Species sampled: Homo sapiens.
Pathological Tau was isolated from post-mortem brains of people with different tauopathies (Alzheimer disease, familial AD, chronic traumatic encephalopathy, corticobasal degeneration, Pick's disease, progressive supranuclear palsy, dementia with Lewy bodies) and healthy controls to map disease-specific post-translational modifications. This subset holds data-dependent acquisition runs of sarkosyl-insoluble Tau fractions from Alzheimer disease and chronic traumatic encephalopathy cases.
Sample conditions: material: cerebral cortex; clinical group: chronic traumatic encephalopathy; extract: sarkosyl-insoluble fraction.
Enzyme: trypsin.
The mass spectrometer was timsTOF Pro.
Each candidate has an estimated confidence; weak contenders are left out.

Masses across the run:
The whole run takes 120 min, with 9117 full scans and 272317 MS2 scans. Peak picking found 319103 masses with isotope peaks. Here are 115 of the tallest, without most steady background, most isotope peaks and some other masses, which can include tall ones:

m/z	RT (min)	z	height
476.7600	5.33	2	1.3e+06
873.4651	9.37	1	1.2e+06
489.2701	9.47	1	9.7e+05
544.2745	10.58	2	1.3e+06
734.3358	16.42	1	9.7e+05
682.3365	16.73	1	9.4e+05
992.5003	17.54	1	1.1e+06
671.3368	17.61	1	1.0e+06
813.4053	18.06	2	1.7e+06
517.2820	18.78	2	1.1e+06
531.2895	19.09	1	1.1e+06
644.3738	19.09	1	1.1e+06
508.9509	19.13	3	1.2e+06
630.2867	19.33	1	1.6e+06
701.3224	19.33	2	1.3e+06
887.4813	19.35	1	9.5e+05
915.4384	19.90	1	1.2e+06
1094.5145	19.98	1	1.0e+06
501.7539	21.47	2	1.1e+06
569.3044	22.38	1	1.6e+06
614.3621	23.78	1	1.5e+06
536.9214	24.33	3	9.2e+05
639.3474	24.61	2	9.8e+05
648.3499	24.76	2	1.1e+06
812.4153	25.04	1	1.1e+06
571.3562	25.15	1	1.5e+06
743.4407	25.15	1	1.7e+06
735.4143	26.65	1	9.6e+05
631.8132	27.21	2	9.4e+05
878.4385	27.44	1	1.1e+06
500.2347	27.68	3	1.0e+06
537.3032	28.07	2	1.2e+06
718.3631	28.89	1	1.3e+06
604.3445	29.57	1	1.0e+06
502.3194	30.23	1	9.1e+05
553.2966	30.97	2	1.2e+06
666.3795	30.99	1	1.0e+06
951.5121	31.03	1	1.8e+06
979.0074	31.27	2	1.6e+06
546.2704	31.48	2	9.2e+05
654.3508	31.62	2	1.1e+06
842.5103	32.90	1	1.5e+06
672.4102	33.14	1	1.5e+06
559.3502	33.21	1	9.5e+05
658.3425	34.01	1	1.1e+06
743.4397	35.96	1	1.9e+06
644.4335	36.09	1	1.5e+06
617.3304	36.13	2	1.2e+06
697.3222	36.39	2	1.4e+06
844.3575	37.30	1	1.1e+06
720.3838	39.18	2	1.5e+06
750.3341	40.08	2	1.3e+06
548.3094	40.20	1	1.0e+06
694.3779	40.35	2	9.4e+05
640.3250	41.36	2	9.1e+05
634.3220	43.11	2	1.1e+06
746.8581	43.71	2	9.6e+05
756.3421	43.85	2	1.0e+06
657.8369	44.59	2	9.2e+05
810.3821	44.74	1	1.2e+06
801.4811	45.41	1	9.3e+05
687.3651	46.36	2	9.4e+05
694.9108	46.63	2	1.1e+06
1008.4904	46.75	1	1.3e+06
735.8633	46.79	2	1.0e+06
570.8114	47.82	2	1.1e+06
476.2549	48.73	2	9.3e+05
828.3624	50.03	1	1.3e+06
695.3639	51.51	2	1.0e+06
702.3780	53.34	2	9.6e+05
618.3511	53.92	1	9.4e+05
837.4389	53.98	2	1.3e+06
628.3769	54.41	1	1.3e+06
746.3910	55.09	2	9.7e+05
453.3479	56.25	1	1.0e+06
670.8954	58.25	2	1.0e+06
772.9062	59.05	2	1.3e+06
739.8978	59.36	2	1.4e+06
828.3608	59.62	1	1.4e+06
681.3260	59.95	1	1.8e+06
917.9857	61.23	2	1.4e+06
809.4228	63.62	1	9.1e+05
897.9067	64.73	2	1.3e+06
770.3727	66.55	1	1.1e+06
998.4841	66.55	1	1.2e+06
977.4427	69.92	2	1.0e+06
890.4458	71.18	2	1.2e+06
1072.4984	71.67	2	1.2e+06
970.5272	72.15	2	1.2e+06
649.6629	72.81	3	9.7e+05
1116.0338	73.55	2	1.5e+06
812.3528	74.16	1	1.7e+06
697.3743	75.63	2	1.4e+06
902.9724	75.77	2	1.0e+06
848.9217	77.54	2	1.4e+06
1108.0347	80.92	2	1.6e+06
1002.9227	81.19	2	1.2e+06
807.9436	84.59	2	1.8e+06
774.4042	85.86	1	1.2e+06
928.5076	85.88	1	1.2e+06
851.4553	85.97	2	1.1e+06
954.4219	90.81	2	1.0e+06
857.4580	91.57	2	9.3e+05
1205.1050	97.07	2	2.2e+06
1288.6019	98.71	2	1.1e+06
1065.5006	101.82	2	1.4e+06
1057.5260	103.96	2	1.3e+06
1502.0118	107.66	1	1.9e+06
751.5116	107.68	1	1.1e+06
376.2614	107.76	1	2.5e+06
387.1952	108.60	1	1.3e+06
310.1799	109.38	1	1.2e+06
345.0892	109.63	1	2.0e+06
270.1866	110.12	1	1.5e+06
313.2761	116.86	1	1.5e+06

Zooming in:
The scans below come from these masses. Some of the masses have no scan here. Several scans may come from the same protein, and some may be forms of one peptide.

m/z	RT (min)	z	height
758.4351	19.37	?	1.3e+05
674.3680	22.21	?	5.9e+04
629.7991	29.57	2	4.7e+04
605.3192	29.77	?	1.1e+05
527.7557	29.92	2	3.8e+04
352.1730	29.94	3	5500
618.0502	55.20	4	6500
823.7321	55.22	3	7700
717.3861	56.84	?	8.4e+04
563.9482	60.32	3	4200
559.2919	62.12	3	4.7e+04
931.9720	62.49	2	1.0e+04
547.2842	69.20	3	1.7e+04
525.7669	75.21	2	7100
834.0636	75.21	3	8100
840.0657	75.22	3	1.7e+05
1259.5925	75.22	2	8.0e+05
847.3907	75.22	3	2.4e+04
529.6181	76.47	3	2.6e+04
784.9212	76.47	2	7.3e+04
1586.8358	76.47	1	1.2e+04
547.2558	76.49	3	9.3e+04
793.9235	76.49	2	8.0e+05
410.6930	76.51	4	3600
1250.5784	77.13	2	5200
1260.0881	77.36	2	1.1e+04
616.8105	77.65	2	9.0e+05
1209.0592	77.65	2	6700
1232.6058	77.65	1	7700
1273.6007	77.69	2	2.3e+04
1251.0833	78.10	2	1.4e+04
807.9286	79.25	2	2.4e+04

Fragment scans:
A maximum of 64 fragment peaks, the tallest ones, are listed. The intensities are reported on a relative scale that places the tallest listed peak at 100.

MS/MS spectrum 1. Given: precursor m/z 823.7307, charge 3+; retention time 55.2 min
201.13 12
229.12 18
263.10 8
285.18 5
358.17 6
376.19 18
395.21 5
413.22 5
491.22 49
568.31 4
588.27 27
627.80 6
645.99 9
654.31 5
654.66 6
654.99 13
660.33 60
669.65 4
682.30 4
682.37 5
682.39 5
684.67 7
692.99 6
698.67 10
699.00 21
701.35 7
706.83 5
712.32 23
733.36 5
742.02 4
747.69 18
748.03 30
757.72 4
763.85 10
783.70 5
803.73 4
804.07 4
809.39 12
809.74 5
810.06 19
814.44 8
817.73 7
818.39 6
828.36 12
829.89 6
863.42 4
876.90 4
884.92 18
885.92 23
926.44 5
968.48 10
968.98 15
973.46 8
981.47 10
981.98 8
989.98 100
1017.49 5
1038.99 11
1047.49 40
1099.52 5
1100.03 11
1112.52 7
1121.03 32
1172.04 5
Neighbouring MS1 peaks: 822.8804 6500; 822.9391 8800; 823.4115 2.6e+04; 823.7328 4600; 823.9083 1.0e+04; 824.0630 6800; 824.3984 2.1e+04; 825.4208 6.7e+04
Fragment ions:
y(3): 413.22
y(6): 712.32
y(11)(2+): 627.80
y(13)(2+): 763.85
y(14)(2+): 828.36
y(15)(2+): 884.92
y(17)(2+): 989.98
y(18)(2+): 1047.49
y(18)(3+): 698.67
y(19)(2+): 1121.03
y(19)(3+): 747.69
b(2): 229.12
b(3): 376.19
b(4): 491.22
b(5): 588.27
b(6): 701.35
b(7): 814.44
y(3)-H2O: 395.21
y(10)-H2O: 1099.52
y(17)-NH3(2+): 981.47
y(18)-NH3(2+): 1038.99
y(19)-NH3(2+): 1112.52
b(3)-H2O: 358.17
precursor-H2O(3+): 817.73
FD internal: 263.10
y(18)(3+) 13C: 699.00
y(19)(3+) 13C: 748.03
Suggested sequence: DLFDPIIEDR[+0.9840]HGGYKPSDEHK, moderate

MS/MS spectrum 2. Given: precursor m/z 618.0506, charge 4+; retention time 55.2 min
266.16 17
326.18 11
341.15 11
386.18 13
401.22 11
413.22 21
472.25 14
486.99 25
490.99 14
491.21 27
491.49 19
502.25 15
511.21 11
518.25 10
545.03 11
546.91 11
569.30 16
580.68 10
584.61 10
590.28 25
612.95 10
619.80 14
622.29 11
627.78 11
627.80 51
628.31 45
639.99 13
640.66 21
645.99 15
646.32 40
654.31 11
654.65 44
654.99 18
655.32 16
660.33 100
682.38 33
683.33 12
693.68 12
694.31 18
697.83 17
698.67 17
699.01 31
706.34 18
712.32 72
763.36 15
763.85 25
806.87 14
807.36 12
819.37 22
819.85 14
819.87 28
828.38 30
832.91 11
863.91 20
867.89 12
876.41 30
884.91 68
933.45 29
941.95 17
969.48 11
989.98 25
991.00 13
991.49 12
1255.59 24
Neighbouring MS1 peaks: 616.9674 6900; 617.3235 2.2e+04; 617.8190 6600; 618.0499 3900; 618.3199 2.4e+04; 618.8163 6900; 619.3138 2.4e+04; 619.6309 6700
Fragment ions:
y(3): 413.22
y(6): 712.32
y(8)(2+): 502.25
y(11)(2+): 627.80
y(12)(2+): 706.34
y(13)(2+): 763.85
y(14)(2+): 828.38
y(15)(2+): 884.91
y(15)(3+): 590.28
y(17)(2+): 989.98
y(17)(3+): 660.33
y(18)(3+): 698.67
b(4): 491.21
y(2)-H2O: 266.16
y(4)-NH3: 511.21
y(6)-H2O: 694.31
y(12)-NH3(2+): 697.83
y(14)-H2O(2+): 819.37
y(14)-NH3(2+): 819.87
y(15)-NH3(2+): 876.41
b(14)-NH3(2+): 806.87
y(18)(3+) 13C: 699.01
Suggested sequence: DLFDPIIEDR[+0.9840]HGGYKPSDEHK, strong

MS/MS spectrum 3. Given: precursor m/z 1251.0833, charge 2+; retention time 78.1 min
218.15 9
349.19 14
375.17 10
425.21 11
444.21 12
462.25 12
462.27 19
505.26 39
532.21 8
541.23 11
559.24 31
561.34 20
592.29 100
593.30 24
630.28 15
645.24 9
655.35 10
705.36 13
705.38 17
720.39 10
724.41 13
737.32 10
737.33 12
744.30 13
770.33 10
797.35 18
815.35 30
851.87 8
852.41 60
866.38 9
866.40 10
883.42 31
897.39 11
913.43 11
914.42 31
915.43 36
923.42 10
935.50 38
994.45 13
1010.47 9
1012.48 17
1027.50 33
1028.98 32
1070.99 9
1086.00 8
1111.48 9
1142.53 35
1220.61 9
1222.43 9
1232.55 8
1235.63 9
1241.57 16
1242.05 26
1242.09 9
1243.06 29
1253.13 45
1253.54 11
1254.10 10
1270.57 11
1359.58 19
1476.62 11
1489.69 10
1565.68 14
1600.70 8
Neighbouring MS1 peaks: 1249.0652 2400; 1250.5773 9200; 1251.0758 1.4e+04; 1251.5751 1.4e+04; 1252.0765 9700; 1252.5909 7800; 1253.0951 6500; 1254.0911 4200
Fragment ions:
y(3): 349.19
y(4): 462.27
y(5): 561.34
y(6): 724.41
y(8): 935.50
y(16)(2+): 866.40
y(17)(2+): 923.42
b(4): 444.21
b(7): 770.33
b(8): 883.42
b(9): 994.45
y(14)-H2O: 1489.69
y(15)-H2O: 1600.70
y(17)-H2O(2+): 914.42
b(8)-NH3: 866.38
precursor-H2O(2+): 1242.05
PNY internal: 375.17
Suggested sequence: TDLNPDNLQ[-17.0265]GGDDLDPNYVLSSR, weak

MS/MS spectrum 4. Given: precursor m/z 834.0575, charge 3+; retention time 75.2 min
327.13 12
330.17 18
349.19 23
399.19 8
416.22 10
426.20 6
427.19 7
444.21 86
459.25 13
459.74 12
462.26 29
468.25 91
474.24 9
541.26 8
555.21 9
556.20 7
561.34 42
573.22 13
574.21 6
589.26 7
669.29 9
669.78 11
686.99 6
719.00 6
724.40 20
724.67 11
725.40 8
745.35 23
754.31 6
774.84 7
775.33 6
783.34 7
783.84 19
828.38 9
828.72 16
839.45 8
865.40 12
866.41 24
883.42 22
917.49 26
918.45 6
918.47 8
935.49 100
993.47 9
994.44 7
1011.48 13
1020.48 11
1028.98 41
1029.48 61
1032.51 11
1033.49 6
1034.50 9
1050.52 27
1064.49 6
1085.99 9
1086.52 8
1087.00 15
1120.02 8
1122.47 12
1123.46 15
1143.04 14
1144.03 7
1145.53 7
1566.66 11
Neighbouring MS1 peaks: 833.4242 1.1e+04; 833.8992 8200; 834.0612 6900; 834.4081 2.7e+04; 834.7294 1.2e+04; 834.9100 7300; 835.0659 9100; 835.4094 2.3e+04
Fragment ions:
y(3): 349.19
y(4): 462.26
y(5): 561.34
y(6): 724.40
y(8): 935.49
y(8)(2+): 468.25
y(9): 1050.52
y(14)(2+): 745.35
y(19)(2+): 1028.98
y(20)(2+): 1085.99
b(3): 330.17
b(4): 444.21
b(5): 541.26
b(8): 883.42
b(9): 1011.48
y(8)-H2O: 917.49
y(8)-NH3: 918.47
y(8)-H2O(2+): 459.25
y(8)-NH3(2+): 459.74
y(9)-H2O: 1032.51
y(9)-NH3: 1033.49
y(19)-NH3(2+): 1020.48
b(4)-H2O: 426.20
b(4)-NH3: 427.19
b(8)-H2O: 865.40
b(9)-H2O: 993.47
b(9)-NH3: 994.44
a(4): 416.22
precursor-NH3(3+): 828.38
PNYV internal: 474.24
precursor-NH3(3+) 13C: 828.72
y(19)(2+) 13C: 1029.48
Suggested sequence: TDLNPDNLQGGD[-18.0106]DLDPNYVLSSR, weak / TDLNPDNLQGGDD[-18.0106]LDPNYVLSSR, weak
Too few site-determining ions to place the modification firmly.

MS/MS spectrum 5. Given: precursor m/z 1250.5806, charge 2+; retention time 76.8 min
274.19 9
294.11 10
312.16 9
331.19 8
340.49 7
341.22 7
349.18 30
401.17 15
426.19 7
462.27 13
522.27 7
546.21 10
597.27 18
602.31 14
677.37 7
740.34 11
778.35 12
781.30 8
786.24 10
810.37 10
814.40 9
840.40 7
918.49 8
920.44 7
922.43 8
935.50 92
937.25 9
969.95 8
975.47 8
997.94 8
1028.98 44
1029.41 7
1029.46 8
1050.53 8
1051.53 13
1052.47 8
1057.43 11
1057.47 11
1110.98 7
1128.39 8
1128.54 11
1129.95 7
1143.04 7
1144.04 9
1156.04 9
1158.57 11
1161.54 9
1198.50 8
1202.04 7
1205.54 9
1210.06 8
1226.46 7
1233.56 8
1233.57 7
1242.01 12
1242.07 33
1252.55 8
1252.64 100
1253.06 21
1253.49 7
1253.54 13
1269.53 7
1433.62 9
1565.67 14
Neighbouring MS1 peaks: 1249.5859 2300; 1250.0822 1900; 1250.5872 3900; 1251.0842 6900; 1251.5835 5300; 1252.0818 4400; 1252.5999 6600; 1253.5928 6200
Fragment ions:
y(3): 349.18
y(4): 462.27
y(8): 935.50
y(9): 1050.53
b(3): 312.16
b(4): 426.19
b(15): 1565.67
y(19)-H2O(2+): 1028.98
y(19)-NH3(2+): 1029.46
y(21)-NH3(2+): 1143.04
b(9)-H2O: 975.47
b(14)-NH3: 1433.62
precursor-NH3(2+): 1242.07
GDDL internal: 401.17
Suggested sequence: T[-18.0106]DLNPDNLQGGDDLDPNYVLSSR, very weak / TDLNPD[-18.0106]NLQGGDDLDPNYVLSSR, very weak / TD[-18.0106]LNPDNLQGGDDLDPNYVLSSR, very weak / TDLNPDNLQGGD[-18.0106]DLDPNYVLSSR, very weak
Too few site-determining ions to place the modification firmly.

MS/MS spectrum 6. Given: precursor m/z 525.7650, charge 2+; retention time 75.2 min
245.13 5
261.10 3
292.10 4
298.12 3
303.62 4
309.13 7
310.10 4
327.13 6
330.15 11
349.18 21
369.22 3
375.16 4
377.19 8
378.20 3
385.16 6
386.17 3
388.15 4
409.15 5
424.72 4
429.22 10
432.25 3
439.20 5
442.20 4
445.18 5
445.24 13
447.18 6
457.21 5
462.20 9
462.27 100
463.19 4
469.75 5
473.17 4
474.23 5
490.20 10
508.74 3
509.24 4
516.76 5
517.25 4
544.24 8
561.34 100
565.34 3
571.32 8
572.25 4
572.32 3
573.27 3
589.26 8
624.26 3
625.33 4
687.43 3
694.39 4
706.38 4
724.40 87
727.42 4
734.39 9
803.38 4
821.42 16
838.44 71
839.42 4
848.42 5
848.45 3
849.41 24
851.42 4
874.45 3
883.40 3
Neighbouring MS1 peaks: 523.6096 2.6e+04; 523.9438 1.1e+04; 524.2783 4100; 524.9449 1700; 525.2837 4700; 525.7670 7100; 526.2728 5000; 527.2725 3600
Fragment ions:
y(3): 349.18
y(4): 462.27
y(5): 561.34
y(6): 724.40
y(7): 838.44
b(3): 327.13
b(4): 490.20
b(5): 589.26
y(2)-NH3: 245.13
y(4)-NH3: 445.24
y(6)-H2O: 706.38
y(7)-NH3: 821.42
b(3)-NH3: 310.10
b(4)-NH3: 473.17
a(4): 462.20
precursor-H2O(2+): 516.76
Suggested sequence: DPNYVLSSR, very strong

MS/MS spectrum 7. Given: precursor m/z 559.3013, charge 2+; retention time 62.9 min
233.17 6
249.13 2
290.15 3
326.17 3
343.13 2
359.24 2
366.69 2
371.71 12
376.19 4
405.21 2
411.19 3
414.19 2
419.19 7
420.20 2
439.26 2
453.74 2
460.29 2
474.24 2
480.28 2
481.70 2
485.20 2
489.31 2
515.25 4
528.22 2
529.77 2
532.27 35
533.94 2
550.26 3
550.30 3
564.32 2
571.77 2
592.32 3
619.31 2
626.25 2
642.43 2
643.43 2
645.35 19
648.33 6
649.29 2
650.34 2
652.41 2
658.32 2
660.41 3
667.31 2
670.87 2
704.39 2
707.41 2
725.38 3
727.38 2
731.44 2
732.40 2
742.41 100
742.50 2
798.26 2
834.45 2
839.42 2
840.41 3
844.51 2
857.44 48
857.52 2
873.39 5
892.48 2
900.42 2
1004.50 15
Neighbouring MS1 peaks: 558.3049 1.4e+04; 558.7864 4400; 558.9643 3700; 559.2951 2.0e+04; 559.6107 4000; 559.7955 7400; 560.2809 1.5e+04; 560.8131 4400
Fragment ions:
y(2): 290.15
y(3): 419.19
y(4): 532.27
y(5): 645.35
y(6): 742.41
y(6)(2+): 371.71
y(7): 857.44
y(8): 1004.50
b(3): 376.19
y(4)-NH3: 515.25
y(6)-NH3: 725.38
y(7)-H2O: 839.42
y(7)-NH3: 840.41
DPI internal: 326.17
DPII internal: 439.26
Suggested sequence: LFDPIIEDR, very strong

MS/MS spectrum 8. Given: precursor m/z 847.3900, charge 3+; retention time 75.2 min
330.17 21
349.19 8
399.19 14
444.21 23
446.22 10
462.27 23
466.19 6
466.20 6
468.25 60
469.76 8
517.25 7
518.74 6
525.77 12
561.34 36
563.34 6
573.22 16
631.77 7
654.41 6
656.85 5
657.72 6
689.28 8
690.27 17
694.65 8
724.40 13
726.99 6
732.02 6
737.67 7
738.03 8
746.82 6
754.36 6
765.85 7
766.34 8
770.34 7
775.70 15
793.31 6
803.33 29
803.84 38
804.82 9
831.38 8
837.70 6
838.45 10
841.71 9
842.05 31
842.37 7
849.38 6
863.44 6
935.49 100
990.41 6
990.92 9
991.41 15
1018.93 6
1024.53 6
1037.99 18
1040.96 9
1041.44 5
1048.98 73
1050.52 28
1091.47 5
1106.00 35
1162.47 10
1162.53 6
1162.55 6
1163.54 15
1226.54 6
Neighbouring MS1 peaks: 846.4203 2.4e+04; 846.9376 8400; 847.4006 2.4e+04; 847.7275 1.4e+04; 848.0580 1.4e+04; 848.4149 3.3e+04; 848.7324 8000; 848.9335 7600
Against scan 6, the neutral mass is about 1489.63 Da heavier. Shared peaks include scan 6's y(3), y(4), y(5), y(6) and y(7).
Fragment ions:
y(3): 349.19
y(4): 462.27
y(5): 561.34
y(6): 724.40
y(7): 838.45
y(8): 935.49
y(8)(2+): 468.25
y(9): 1050.52
y(9)(2+): 525.77
y(14)(2+): 754.36
y(19)(2+): 1048.98
y(20)(2+): 1106.00
y(20)(3+): 737.67
y(21)(2+): 1162.55
b(3): 330.17
b(4): 444.21
y(9)-NH3(2+): 517.25
precursor-NH3(3+): 841.71
Suggested sequence: TDLNPDNLQGGDDLDPNYVLSSR with a sodium ion in place of a proton (+21.982 Da) (unlocalised), strong

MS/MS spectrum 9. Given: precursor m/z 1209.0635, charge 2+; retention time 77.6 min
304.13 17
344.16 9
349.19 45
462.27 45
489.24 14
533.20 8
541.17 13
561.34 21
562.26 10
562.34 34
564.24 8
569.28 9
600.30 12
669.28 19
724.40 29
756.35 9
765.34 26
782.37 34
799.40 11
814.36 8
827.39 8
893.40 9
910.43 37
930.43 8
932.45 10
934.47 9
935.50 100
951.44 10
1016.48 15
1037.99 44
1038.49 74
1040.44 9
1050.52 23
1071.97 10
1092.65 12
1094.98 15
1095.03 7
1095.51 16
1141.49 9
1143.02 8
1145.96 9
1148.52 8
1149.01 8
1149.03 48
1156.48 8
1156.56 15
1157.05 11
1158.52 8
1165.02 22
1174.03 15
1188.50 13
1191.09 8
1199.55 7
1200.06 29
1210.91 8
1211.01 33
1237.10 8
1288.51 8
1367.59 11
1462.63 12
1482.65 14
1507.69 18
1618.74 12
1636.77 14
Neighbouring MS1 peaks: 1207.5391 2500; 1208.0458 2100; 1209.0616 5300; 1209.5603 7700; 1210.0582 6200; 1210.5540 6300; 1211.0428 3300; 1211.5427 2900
Relative to scan 6, the neutral mass is about 1366.60 Da heavier. The peaks in common include that scan's y(3), y(4), y(5) and y(6).
Fragment ions:
y(3): 349.19
y(4): 462.27
y(5): 561.34
y(6): 724.40
y(8): 935.50
y(9): 1050.52
y(14): 1507.69
y(19)(2+): 1037.99
y(20)(2+): 1095.03
b(6): 669.28
b(7): 782.37
b(8): 910.43
b(13): 1367.59
b(14): 1482.65
y(15)-NH3: 1618.74
y(21)-NH3(2+): 1143.02
b(7)-NH3: 765.34
b(8)-NH3: 893.40
precursor-H2O(2+): 1200.06
y(19)(2+) 13C: 1038.49
Suggested sequence: DLNPDNLQGGDDLDPNYVLSSR, very strong

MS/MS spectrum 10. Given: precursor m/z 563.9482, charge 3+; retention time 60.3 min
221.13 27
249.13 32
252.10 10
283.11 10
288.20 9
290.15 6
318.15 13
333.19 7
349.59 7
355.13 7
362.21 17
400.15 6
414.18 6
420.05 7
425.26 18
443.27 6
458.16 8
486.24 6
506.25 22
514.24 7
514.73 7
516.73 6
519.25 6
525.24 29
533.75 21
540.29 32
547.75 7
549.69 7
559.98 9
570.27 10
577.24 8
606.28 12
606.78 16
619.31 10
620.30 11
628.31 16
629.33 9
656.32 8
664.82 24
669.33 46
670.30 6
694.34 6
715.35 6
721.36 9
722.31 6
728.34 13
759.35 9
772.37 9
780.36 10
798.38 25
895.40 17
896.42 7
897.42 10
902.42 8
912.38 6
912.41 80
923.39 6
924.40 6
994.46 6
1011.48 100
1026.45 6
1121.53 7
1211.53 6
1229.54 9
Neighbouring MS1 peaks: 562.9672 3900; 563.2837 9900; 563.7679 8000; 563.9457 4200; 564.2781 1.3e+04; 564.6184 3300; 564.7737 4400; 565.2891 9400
Fragment ions:
y(2): 288.20
y(3): 425.26
y(4): 540.29
y(5): 669.33
y(6): 798.38
y(7): 912.41
y(8): 1011.48
y(8)(2+): 506.25
y(9): 1229.54
y(10)(2+): 664.82
y(11)(2+): 721.36
b(2): 249.13
b(3): 362.21
y(6)-H2O: 780.36
y(7)-NH3: 895.40
y(8)-NH3: 994.46
y(9)-H2O: 1211.53
y(9)-H2O(2+): 606.28
b(4)-H2O: 443.27
a(2): 221.13
y(9)-H2O(2+) 13C: 606.78
Suggested sequence: TFLVW[+31.9898]VNEEDHLR, strong

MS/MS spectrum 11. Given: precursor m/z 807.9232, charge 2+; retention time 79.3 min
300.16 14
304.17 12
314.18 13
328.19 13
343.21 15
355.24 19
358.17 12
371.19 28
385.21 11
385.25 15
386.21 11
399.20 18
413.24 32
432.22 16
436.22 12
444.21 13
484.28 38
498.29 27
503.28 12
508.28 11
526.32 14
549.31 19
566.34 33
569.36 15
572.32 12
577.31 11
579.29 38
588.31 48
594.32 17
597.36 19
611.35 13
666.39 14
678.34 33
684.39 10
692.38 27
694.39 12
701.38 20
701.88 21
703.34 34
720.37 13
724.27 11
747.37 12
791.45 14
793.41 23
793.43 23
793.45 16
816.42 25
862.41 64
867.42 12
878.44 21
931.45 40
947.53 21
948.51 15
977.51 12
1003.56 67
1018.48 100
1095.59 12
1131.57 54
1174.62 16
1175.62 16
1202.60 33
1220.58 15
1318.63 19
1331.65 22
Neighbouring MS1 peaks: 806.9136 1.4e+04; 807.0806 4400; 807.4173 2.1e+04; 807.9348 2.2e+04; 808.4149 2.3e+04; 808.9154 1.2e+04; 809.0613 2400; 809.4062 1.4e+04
Fragment ions:
y(6): 588.31
y(7): 703.34
y(8): 816.42
y(9): 931.45
y(10): 1018.48
y(11): 1131.57
y(12): 1202.60
y(13): 1331.65
b(4): 413.24
b(5): 484.28
b(6): 597.36
b(7): 684.39
b(7)-H2O: 666.39
a(6): 569.36
AVEA internal: 371.19
Suggested sequence: LAVEALSS[+27.9949]LDGDLAGR, strong

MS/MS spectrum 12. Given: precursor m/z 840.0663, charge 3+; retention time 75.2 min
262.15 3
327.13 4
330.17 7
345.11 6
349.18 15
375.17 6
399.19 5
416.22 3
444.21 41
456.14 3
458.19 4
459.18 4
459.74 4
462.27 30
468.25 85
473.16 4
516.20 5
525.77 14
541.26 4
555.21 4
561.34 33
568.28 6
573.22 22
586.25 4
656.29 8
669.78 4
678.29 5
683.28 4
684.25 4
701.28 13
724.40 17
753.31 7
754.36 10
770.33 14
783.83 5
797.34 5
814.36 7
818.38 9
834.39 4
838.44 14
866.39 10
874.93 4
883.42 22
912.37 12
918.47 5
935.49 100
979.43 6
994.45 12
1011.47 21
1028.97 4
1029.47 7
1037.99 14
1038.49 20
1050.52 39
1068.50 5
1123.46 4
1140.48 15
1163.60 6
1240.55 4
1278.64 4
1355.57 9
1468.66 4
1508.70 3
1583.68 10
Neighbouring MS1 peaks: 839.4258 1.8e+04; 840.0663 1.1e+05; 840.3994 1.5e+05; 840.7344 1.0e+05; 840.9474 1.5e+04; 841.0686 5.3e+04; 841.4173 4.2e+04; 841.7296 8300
Relative to scan 8, the neutral mass is about 21.97 Da lighter. Recurring here: that scan's y(5), y(6), y(7), y(8), y(8)(2+), y(9), y(9)(2+) and y(14)(2+). Moved by the same mass, divided by the ion's charge: scan 8's y(19)(2+) to 1037.99.
Fragment ions:
y(2): 262.15
y(3): 349.18
y(4): 462.27
y(5): 561.34
y(6): 724.40
y(7): 838.44
y(8): 935.49
y(8)(2+): 468.25
y(9): 1050.52
y(9)(2+): 525.77
y(10): 1163.60
y(11): 1278.64
y(14)(2+): 754.36
y(15)(2+): 818.38
y(16)(2+): 874.93
y(19)(2+): 1037.99
b(3): 330.17
b(4): 444.21
b(5): 541.26
b(6): 656.29
b(7): 770.33
b(8): 883.42
b(9): 1011.47
b(10): 1068.50
b(12): 1240.55
b(13): 1355.57
b(14): 1468.66
b(15): 1583.68
y(8)-NH3: 918.47
y(8)-NH3(2+): 459.74
y(19)-H2O(2+): 1028.97
y(19)-NH3(2+): 1029.47
b(7)-NH3: 753.31
b(8)-NH3: 866.39
b(9)-NH3: 994.45
a(4): 416.22
precursor-NH3(3+): 834.39
NPD internal: 327.13
GGDD internal: 345.11
PNY internal: 375.17
PDNLQ internal: 568.28
y(19)(2+) 13C: 1038.49
Suggested sequence: TDLNPDNLQGGDDLDPNYVLSSR, very strong

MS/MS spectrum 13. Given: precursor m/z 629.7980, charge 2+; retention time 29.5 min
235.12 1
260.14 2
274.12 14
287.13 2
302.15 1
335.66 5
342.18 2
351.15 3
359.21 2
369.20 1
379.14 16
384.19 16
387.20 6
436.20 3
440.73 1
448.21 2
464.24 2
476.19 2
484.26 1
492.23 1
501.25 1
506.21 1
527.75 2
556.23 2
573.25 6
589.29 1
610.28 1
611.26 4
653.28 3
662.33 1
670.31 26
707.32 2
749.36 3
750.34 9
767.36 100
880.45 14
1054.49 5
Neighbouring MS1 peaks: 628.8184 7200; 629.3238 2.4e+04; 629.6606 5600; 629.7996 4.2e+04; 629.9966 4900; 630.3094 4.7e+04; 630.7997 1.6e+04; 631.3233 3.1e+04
Fragment ions:
y(3): 436.20
y(4): 573.25
y(5): 670.31
y(5)(2+): 335.66
y(6): 767.36
y(6)(2+): 384.19
y(7): 880.45
y(7)(2+): 440.73
y(8): 1054.49
y(8)(2+): 527.75
b(3): 379.14
b(4): 492.23
b(5): 589.29
y(4)-NH3: 556.23
y(5)-NH3: 653.28
y(6)-H2O: 749.36
y(6)-NH3: 750.34
a(3): 351.15
PH internal: 235.12
Suggested sequence: GFC[+71.0371]LPPHC[+71.0371]SR, very strong

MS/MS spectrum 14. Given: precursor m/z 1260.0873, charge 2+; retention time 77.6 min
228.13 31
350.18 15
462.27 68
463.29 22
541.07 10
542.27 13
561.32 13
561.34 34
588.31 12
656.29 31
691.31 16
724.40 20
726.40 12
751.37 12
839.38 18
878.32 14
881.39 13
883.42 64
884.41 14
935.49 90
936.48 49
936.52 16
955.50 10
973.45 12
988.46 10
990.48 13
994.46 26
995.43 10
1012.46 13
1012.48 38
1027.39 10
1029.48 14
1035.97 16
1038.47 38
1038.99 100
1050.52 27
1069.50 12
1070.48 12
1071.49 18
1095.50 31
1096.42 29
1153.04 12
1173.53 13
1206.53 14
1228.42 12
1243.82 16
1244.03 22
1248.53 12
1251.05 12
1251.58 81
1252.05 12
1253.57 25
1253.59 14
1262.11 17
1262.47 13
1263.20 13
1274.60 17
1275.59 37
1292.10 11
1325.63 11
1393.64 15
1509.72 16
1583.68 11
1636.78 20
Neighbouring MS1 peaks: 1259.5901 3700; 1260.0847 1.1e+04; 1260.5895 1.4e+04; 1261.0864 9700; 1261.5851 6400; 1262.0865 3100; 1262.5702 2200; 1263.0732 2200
Against scan 12, this peptide measures about 0.98 Da heavier. Shared peaks include scan 12's b(6), y(4), y(5), y(6), y(8) and y(9). Shifted by that mass, divided by the ion's charge: that scan's b(8) to 884.41, b(9) to 1012.46, b(10) to 1069.50, y(19)(2+) to 1038.47.
Fragment ions:
y(4): 462.27
y(5): 561.34
y(6): 724.40
y(8): 935.49
y(9): 1050.52
y(12): 1393.64
y(19)(2+): 1038.47
y(20)(2+): 1095.50
b(6): 656.29
b(8): 884.41
b(9): 1012.46
b(10): 1069.50
y(19)-H2O(2+): 1029.48
b(9)-H2O: 994.46
b(9)-NH3: 995.43
precursor-NH3(2+): 1251.58
Suggested sequence: TDLNPDN[+0.9840]LQGGDDLDPNYVLSSR, weak / TDLNPDNLQ[+0.9840]GGDDLDPNYVLSSR, very weak
Too few site-determining ions to place the modification firmly.

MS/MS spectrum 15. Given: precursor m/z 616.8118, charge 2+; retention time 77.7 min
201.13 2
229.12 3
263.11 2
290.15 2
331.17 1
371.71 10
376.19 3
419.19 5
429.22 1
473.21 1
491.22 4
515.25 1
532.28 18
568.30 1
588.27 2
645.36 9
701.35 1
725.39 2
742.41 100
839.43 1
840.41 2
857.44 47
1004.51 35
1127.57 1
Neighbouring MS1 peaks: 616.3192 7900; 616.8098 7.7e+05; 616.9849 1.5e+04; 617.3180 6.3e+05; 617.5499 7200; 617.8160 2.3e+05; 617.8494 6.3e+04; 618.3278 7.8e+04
Compared with scan 7, this peptide measures about 115.02 Da heavier. Shared peaks include scan 7's y(2), y(3), y(4), y(5), y(6), y(6)(2+), y(7) and y(8). Moved by the same mass: that scan's b(3) to 491.22 (b(4) here).
Fragment ions:
y(2): 290.15
y(3): 419.19
y(4): 532.28
y(5): 645.36
y(6): 742.41
y(6)(2+): 371.71
y(7): 857.44
y(7)(2+): 429.22
y(8): 1004.51
b(2): 229.12
b(3): 376.19
b(4): 491.22
b(5): 588.27
b(6): 701.35
y(4)-NH3: 515.25
y(6)-NH3: 725.39
y(7)-H2O: 839.43
y(7)-NH3: 840.41
b(4)-H2O: 473.21
a(2): 201.13
FD internal: 263.11
PIIED internal: 568.30
Suggested sequence: DLFDPIIEDR, very strong

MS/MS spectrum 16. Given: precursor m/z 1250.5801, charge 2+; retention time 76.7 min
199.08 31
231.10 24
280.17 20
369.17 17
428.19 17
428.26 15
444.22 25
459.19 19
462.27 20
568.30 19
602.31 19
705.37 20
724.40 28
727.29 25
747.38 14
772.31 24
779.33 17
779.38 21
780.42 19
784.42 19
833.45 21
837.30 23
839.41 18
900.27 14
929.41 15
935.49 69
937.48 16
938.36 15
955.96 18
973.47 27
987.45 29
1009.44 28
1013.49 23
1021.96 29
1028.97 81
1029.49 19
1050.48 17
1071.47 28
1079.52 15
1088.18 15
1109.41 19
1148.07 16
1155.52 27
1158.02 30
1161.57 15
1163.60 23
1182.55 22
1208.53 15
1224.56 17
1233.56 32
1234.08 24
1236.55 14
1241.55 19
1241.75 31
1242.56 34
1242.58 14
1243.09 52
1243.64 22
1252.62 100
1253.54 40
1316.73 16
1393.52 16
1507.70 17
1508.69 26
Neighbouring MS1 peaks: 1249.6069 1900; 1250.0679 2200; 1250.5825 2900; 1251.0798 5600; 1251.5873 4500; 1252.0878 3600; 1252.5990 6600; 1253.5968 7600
Fragment ions:
y(4): 462.27
y(6): 724.40
y(8): 935.49
y(10): 1163.60
y(14): 1507.70
y(19)(2+): 1028.97
b(10): 1050.48
Suggested sequence: TDLNPD[-18.0106]NLQGGDDLDPNYVLSSR, very weak

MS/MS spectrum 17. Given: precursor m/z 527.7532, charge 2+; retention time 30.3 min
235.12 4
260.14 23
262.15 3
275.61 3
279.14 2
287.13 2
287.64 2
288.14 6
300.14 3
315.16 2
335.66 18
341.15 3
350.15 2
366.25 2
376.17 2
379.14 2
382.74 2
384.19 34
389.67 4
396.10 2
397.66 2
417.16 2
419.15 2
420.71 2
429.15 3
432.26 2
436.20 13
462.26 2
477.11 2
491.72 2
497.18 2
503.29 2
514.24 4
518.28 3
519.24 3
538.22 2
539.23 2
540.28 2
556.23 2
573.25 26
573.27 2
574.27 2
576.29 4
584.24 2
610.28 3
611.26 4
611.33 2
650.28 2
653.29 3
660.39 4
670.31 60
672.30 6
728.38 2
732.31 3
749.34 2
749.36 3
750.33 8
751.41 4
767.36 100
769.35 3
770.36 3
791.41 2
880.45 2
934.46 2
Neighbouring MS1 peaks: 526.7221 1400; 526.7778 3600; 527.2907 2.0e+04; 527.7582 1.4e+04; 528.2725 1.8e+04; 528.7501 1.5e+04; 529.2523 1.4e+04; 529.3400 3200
Relative to scan 13, the neutral mass is about 204.09 Da lighter. The peaks in common include that scan's y(3), y(4), y(5), y(5)(2+), y(6), y(6)(2+) and y(7). Shifted by that mass: scan 13's b(4) to 288.14 (b(2) here).
Fragment ions:
y(2): 262.15
y(3): 436.20
y(4): 573.25
y(4)(2+): 287.13
y(5): 670.31
y(5)(2+): 335.66
y(6): 767.36
y(6)(2+): 384.19
y(7): 880.45
b(2): 288.14
y(4)-NH3: 556.23
y(5)-NH3: 653.29
y(6)-H2O: 749.34
y(6)-NH3: 750.33
a(2): 260.14
precursor-NH3(2+): 519.24
PH internal: 235.12
Suggested sequence: C[+71.0371]LPPHC[+71.0371]SR, very strong

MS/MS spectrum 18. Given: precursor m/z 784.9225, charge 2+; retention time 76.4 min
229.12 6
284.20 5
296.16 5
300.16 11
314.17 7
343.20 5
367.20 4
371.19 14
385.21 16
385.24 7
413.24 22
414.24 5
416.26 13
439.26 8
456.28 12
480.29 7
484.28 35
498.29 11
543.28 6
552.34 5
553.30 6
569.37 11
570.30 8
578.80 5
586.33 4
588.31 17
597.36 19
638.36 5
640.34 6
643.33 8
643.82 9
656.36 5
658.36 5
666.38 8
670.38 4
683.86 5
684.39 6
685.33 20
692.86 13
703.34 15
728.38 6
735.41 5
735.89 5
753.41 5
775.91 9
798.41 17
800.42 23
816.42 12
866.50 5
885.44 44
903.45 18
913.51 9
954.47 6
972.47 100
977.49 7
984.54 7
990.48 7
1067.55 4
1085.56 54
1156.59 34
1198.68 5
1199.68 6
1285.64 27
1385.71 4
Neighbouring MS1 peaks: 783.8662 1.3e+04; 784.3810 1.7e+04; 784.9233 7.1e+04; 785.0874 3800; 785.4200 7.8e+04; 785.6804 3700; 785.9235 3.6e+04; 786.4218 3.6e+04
Against scan 11, the neutral mass is about 46.00 Da lighter. Shared peaks include that scan's b(4), b(5), b(6), b(7), y(6), y(7) and y(8). Moved by the same mass: scan 11's y(9) to 885.44, y(10) to 972.47, y(11) to 1085.56, y(12) to 1156.59, y(13) to 1285.64.
Fragment ions:
y(4): 416.26
y(6): 588.31
y(7): 703.34
y(8): 816.42
y(9): 885.44
y(10): 972.47
y(11): 1085.56
y(11)(2+): 543.28
y(12): 1156.59
y(12)(2+): 578.80
y(13): 1285.64
y(13)(2+): 643.33
y(14)(2+): 692.86
y(15)(2+): 728.38
b(3): 284.20
b(4): 413.24
b(5): 484.28
b(6): 597.36
b(7): 684.39
b(8): 753.41
b(9): 866.50
y(6)-H2O: 570.30
y(7)-H2O: 685.33
y(8)-H2O: 798.41
y(10)-H2O: 954.47
y(11)-H2O: 1067.55
y(14)-H2O(2+): 683.86
b(7)-H2O: 666.38
b(8)-H2O: 735.41
a(4): 385.24
a(5): 456.28
a(6): 569.37
precursor-H2O(2+): 775.91
EAL-H2O internal: 296.16
AVE internal: 300.16
EAL internal: 314.17
AVEA internal: 371.19
y(13)(2+) 13C: 643.82
Suggested sequence: LAVEALSS[-18.0106]LDGDLAGR, moderate / LAVEALS[-18.0106]SLDGDLAGR, very weak
Too few site-determining ions to place the modification firmly.

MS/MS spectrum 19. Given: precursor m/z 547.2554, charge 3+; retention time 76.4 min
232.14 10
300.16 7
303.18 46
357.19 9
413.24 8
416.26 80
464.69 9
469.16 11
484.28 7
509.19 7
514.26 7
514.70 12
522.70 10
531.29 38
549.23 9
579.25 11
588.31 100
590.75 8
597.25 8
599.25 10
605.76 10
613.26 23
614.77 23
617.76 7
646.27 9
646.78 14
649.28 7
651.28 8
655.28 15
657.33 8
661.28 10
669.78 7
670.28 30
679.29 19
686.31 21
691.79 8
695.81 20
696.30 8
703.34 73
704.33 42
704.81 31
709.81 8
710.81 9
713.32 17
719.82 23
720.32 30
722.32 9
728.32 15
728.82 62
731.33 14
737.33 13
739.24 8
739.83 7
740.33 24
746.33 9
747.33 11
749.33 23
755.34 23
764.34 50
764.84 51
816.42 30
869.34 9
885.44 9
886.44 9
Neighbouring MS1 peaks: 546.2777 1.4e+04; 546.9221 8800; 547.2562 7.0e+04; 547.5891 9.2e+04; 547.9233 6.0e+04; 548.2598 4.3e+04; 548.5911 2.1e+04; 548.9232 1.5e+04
Against scan 11, this peptide measures about 24.91 Da heavier. The peaks in common include that scan's b(4), b(5) and y(6).
Fragment ions:
y(2): 232.14
y(3): 303.18
y(4): 416.26
y(5): 531.29
y(6): 588.31
y(8): 869.34
y(14)(2+): 728.32
b(4): 413.24
b(5): 484.28
y(5)-NH3: 514.26
y(13)-H2O(2+): 669.78
AVE internal: 300.16
Suggested sequence: LAVEALSSLDGDLAGR with an iron(III) ion in place of three protons (+52.911 Da); the site is not settled, strong

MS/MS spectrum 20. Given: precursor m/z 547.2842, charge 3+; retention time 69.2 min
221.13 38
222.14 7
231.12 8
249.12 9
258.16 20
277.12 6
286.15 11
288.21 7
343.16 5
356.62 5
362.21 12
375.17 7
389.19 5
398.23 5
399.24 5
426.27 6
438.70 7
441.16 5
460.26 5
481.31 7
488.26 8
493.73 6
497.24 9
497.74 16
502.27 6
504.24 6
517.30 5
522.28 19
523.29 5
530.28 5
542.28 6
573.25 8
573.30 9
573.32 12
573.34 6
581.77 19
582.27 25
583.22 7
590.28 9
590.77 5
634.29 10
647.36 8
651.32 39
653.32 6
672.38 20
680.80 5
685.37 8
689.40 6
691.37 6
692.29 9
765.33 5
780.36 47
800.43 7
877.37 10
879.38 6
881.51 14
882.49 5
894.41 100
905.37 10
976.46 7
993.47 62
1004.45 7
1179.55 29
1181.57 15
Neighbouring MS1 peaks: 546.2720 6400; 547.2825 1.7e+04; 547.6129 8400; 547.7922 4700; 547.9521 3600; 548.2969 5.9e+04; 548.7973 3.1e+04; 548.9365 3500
Compared with scan 10, the neutral mass is about 49.99 Da lighter. Recurring here: that scan's b(2), b(3) and y(2). Shifted by that mass: scan 10's y(9) to 1179.55.
Fragment ions:
y(2): 288.21
y(4): 522.28
y(5): 651.32
y(6): 780.36
y(7): 894.41
y(8): 993.47
y(8)(2+): 497.24
y(9): 1179.55
y(9)(2+): 590.28
b(2): 249.12
b(3): 362.21
b(5): 647.36
y(5)-NH3: 634.29
y(7)-NH3: 877.37
y(7)-H2O(2+): 438.70
y(9)-NH3(2+): 581.77
a(2): 221.13
VW-CO internal: 258.16
VW internal: 286.15
VNE internal: 343.16
LVW internal: 399.24
Suggested sequence: TFLVWVNEED[-18.0106]HLR, strong

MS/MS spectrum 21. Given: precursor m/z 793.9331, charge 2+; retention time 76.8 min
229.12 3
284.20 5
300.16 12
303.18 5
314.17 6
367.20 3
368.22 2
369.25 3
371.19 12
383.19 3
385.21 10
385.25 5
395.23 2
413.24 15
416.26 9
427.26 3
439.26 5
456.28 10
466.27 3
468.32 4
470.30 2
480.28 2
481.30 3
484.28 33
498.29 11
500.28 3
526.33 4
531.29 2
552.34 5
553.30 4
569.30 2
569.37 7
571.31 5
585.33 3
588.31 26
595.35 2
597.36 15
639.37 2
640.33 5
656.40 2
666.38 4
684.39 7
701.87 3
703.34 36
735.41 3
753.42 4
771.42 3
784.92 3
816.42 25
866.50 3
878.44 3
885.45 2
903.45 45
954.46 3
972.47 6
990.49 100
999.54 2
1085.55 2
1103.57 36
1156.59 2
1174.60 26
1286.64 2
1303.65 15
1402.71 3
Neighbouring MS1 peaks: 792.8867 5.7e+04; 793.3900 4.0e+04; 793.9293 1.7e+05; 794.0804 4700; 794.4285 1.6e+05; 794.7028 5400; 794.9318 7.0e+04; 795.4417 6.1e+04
Compared with scan 11, the neutral mass is about 27.98 Da lighter. Shared peaks include that scan's b(4), b(5), b(6), b(7), y(6), y(7) and y(8). Shifted by that mass: scan 11's y(9) to 903.45, y(10) to 990.49, y(11) to 1103.57, y(12) to 1174.60, y(13) to 1303.65.
Fragment ions:
y(3): 303.18
y(4): 416.26
y(5): 531.29
y(6): 588.31
y(7): 703.34
y(8): 816.42
y(9): 903.45
y(10): 990.49
y(11): 1103.57
y(12): 1174.60
y(13): 1303.65
y(14): 1402.71
y(14)(2+): 701.87
b(3): 284.20
b(4): 413.24
b(5): 484.28
b(6): 597.36
b(7): 684.39
b(8): 771.42
b(10): 999.54
y(9)-H2O: 885.45
y(10)-H2O: 972.47
y(11)-H2O: 1085.55
y(12)-H2O: 1156.59
b(4)-H2O: 395.23
b(5)-H2O: 466.27
b(7)-H2O: 666.38
b(8)-H2O: 753.42
b(9)-H2O: 866.50
a(4): 385.25
a(5): 456.28
a(6): 569.37
a(7): 656.40
precursor-H2O(2+): 784.92
VE internal: 229.12
AVE internal: 300.16
EAL internal: 314.17
AVEA internal: 371.19
Suggested sequence: LAVEALSSLDGDLAGR, very strong

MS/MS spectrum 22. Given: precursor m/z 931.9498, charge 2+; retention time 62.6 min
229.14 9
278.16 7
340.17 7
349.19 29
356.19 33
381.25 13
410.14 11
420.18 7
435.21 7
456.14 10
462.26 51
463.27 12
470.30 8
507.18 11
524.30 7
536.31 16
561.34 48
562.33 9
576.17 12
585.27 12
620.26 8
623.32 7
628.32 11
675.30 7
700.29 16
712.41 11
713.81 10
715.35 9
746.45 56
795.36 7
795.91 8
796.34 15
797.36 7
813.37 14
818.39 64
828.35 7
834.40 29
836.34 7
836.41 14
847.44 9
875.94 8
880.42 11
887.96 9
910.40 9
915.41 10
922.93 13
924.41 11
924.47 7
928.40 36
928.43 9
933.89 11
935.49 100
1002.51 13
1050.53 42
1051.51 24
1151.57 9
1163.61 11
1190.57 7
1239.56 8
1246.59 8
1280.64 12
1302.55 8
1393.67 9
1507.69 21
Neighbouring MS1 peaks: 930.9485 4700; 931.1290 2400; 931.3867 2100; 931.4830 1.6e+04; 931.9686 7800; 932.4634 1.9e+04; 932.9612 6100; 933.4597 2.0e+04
Against scan 9, the neutral mass is about 554.23 Da lighter. The peaks in common include that scan's y(3), y(4), y(5), y(8), y(9) and y(14). Moved by the same mass: scan 9's b(8) to 356.19 (b(3) here), b(13) to 813.37 (b(8) here).
Fragment ions:
y(3): 349.19
y(4): 462.26
y(5): 561.34
y(8): 935.49
y(9): 1050.53
y(10): 1163.61
y(12): 1393.67
y(14): 1507.69
y(15)(2+): 818.39
b(3): 356.19
b(6): 585.27
b(7): 700.29
b(8): 813.37
b(9): 928.40
b(12): 1302.55
b(8)-H2O: 795.36
b(8)-NH3: 796.34
b(9)-H2O: 910.40
precursor-H2O(2+): 922.93
Suggested sequence: NLQGGDDLDPNYVLSSR, very strong

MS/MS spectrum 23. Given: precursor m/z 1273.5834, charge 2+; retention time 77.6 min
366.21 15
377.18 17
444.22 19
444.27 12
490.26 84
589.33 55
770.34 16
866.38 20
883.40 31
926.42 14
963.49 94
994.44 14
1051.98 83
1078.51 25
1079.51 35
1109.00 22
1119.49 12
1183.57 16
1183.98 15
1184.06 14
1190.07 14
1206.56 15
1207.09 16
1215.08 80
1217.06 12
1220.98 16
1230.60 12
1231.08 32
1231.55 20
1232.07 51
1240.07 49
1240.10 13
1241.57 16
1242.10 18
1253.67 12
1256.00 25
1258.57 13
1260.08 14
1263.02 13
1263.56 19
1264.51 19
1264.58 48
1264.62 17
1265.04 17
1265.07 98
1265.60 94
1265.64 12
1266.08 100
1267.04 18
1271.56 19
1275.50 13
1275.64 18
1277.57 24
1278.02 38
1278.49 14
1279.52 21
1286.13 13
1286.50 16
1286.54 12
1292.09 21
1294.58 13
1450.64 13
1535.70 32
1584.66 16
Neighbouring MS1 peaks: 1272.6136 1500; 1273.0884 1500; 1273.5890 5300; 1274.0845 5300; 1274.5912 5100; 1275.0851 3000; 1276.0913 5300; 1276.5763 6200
Fragment ions:
y(3): 377.18
y(4): 490.26
y(5): 589.33
y(8): 963.49
y(9): 1078.51
y(14): 1535.70
y(19)(2+): 1051.98
y(20)(2+): 1109.00
b(4): 444.22
b(7): 770.34
b(8): 883.40
b(8)-NH3: 866.38
b(9)-NH3: 994.44
b(14)-H2O: 1450.64
precursor-H2O(2+): 1264.58
precursor-NH3(2+): 1265.07
Suggested sequence: TDLNPDNLQGGDDLDPNYVLS[+27.9949]SR, very weak / TDLNPDNLQGGDDLDPNYVLSS[+27.9949]R, very weak
Too few site-determining ions to place the modification firmly.

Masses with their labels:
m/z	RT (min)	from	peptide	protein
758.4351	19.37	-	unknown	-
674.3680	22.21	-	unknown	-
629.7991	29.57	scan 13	GFC[+71.0371]LPPHC[+71.0371]SR	CKB
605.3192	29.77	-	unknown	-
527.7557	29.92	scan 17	C[+71.0371]LPPHC[+71.0371]SR	CKB
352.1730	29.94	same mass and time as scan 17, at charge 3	C[+71.0371]LPPHC[+71.0371]SR	CKB
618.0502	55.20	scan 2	DLFDPIIEDR[+0.9840]HGGYKPSDEHK	CKB
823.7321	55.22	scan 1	DLFDPIIEDR[+0.9840]HGGYKPSDEHK (uncertain)	CKB, if the peptide is right
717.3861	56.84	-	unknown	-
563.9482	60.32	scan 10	TFLVW[+31.9898]VNEEDHLR	CKB
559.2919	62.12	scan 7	LFDPIIEDR	CKB
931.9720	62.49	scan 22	NLQGGDDLDPNYVLSSR	CKB
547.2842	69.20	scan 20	TFLVWVNEED[-18.0106]HLR	CKB
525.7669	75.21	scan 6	DPNYVLSSR	CKB (or a close relative)
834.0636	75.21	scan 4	TDLNPDNLQGGD[-18.0106]DLDPNYVLSSR (site uncertain)	CKB
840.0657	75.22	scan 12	TDLNPDNLQGGDDLDPNYVLSSR	CKB
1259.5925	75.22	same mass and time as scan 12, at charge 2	TDLNPDNLQGGDDLDPNYVLSSR	CKB
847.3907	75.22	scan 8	TDLNPDNLQGGDDLDPNYVLSSR with a sodium ion in place of a proton (+21.982 Da) (unlocalised)	CKB
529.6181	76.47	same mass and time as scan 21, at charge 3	LAVEALSSLDGDLAGR	CKB
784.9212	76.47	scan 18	LAVEALSS[-18.0106]LDGDLAGR (site uncertain)	CKB
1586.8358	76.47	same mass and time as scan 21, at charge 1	LAVEALSSLDGDLAGR	CKB
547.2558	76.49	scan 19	LAVEALSSLDGDLAGR + an iron(III) ion in place of three protons (+52.911 Da) (site open)	CKB
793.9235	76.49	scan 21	LAVEALSSLDGDLAGR	CKB
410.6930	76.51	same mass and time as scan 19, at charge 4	LAVEALSSLDGDLAGR and an iron(III) ion in place of three protons (+52.911 Da), position not fixed by the fragments	CKB
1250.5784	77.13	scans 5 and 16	TDLNPD[-18.0106]NLQGGDDLDPNYVLSSR (only a guess)	CKB, if the peptide is right
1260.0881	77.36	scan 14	TDLNPDN[+0.9840]LQGGDDLDPNYVLSSR (site uncertain)	CKB
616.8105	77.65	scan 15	DLFDPIIEDR	CKB
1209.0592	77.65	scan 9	DLNPDNLQGGDDLDPNYVLSSR	CKB
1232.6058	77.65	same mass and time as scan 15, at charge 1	DLFDPIIEDR	CKB
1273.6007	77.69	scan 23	TDLNPDNLQGGDDLDPNYVLS[+27.9949]SR (only a guess)	CKB, if the peptide is right
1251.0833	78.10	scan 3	TDLNPDNLQ[-17.0265]GGDDLDPNYVLSSR (only a guess)	CKB, if the peptide is right
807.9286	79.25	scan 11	LAVEALSS[+27.9949]LDGDLAGR	CKB

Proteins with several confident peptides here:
- Scans 2, 4, 6, 7, 8, 9, 10, 11, 12, 13, 14, 15, 17, 18, 19, 20, 21 and 22: 11 peptides of Creatine kinase B-type (CKB, P12277). These scans cover residues 87-130, 139-148, 157-172 and 224-236 of its 381 residues. 1 of the peptides could also come from a close relative. Scans 1, 3, 5, 16 and 23 may belong here too.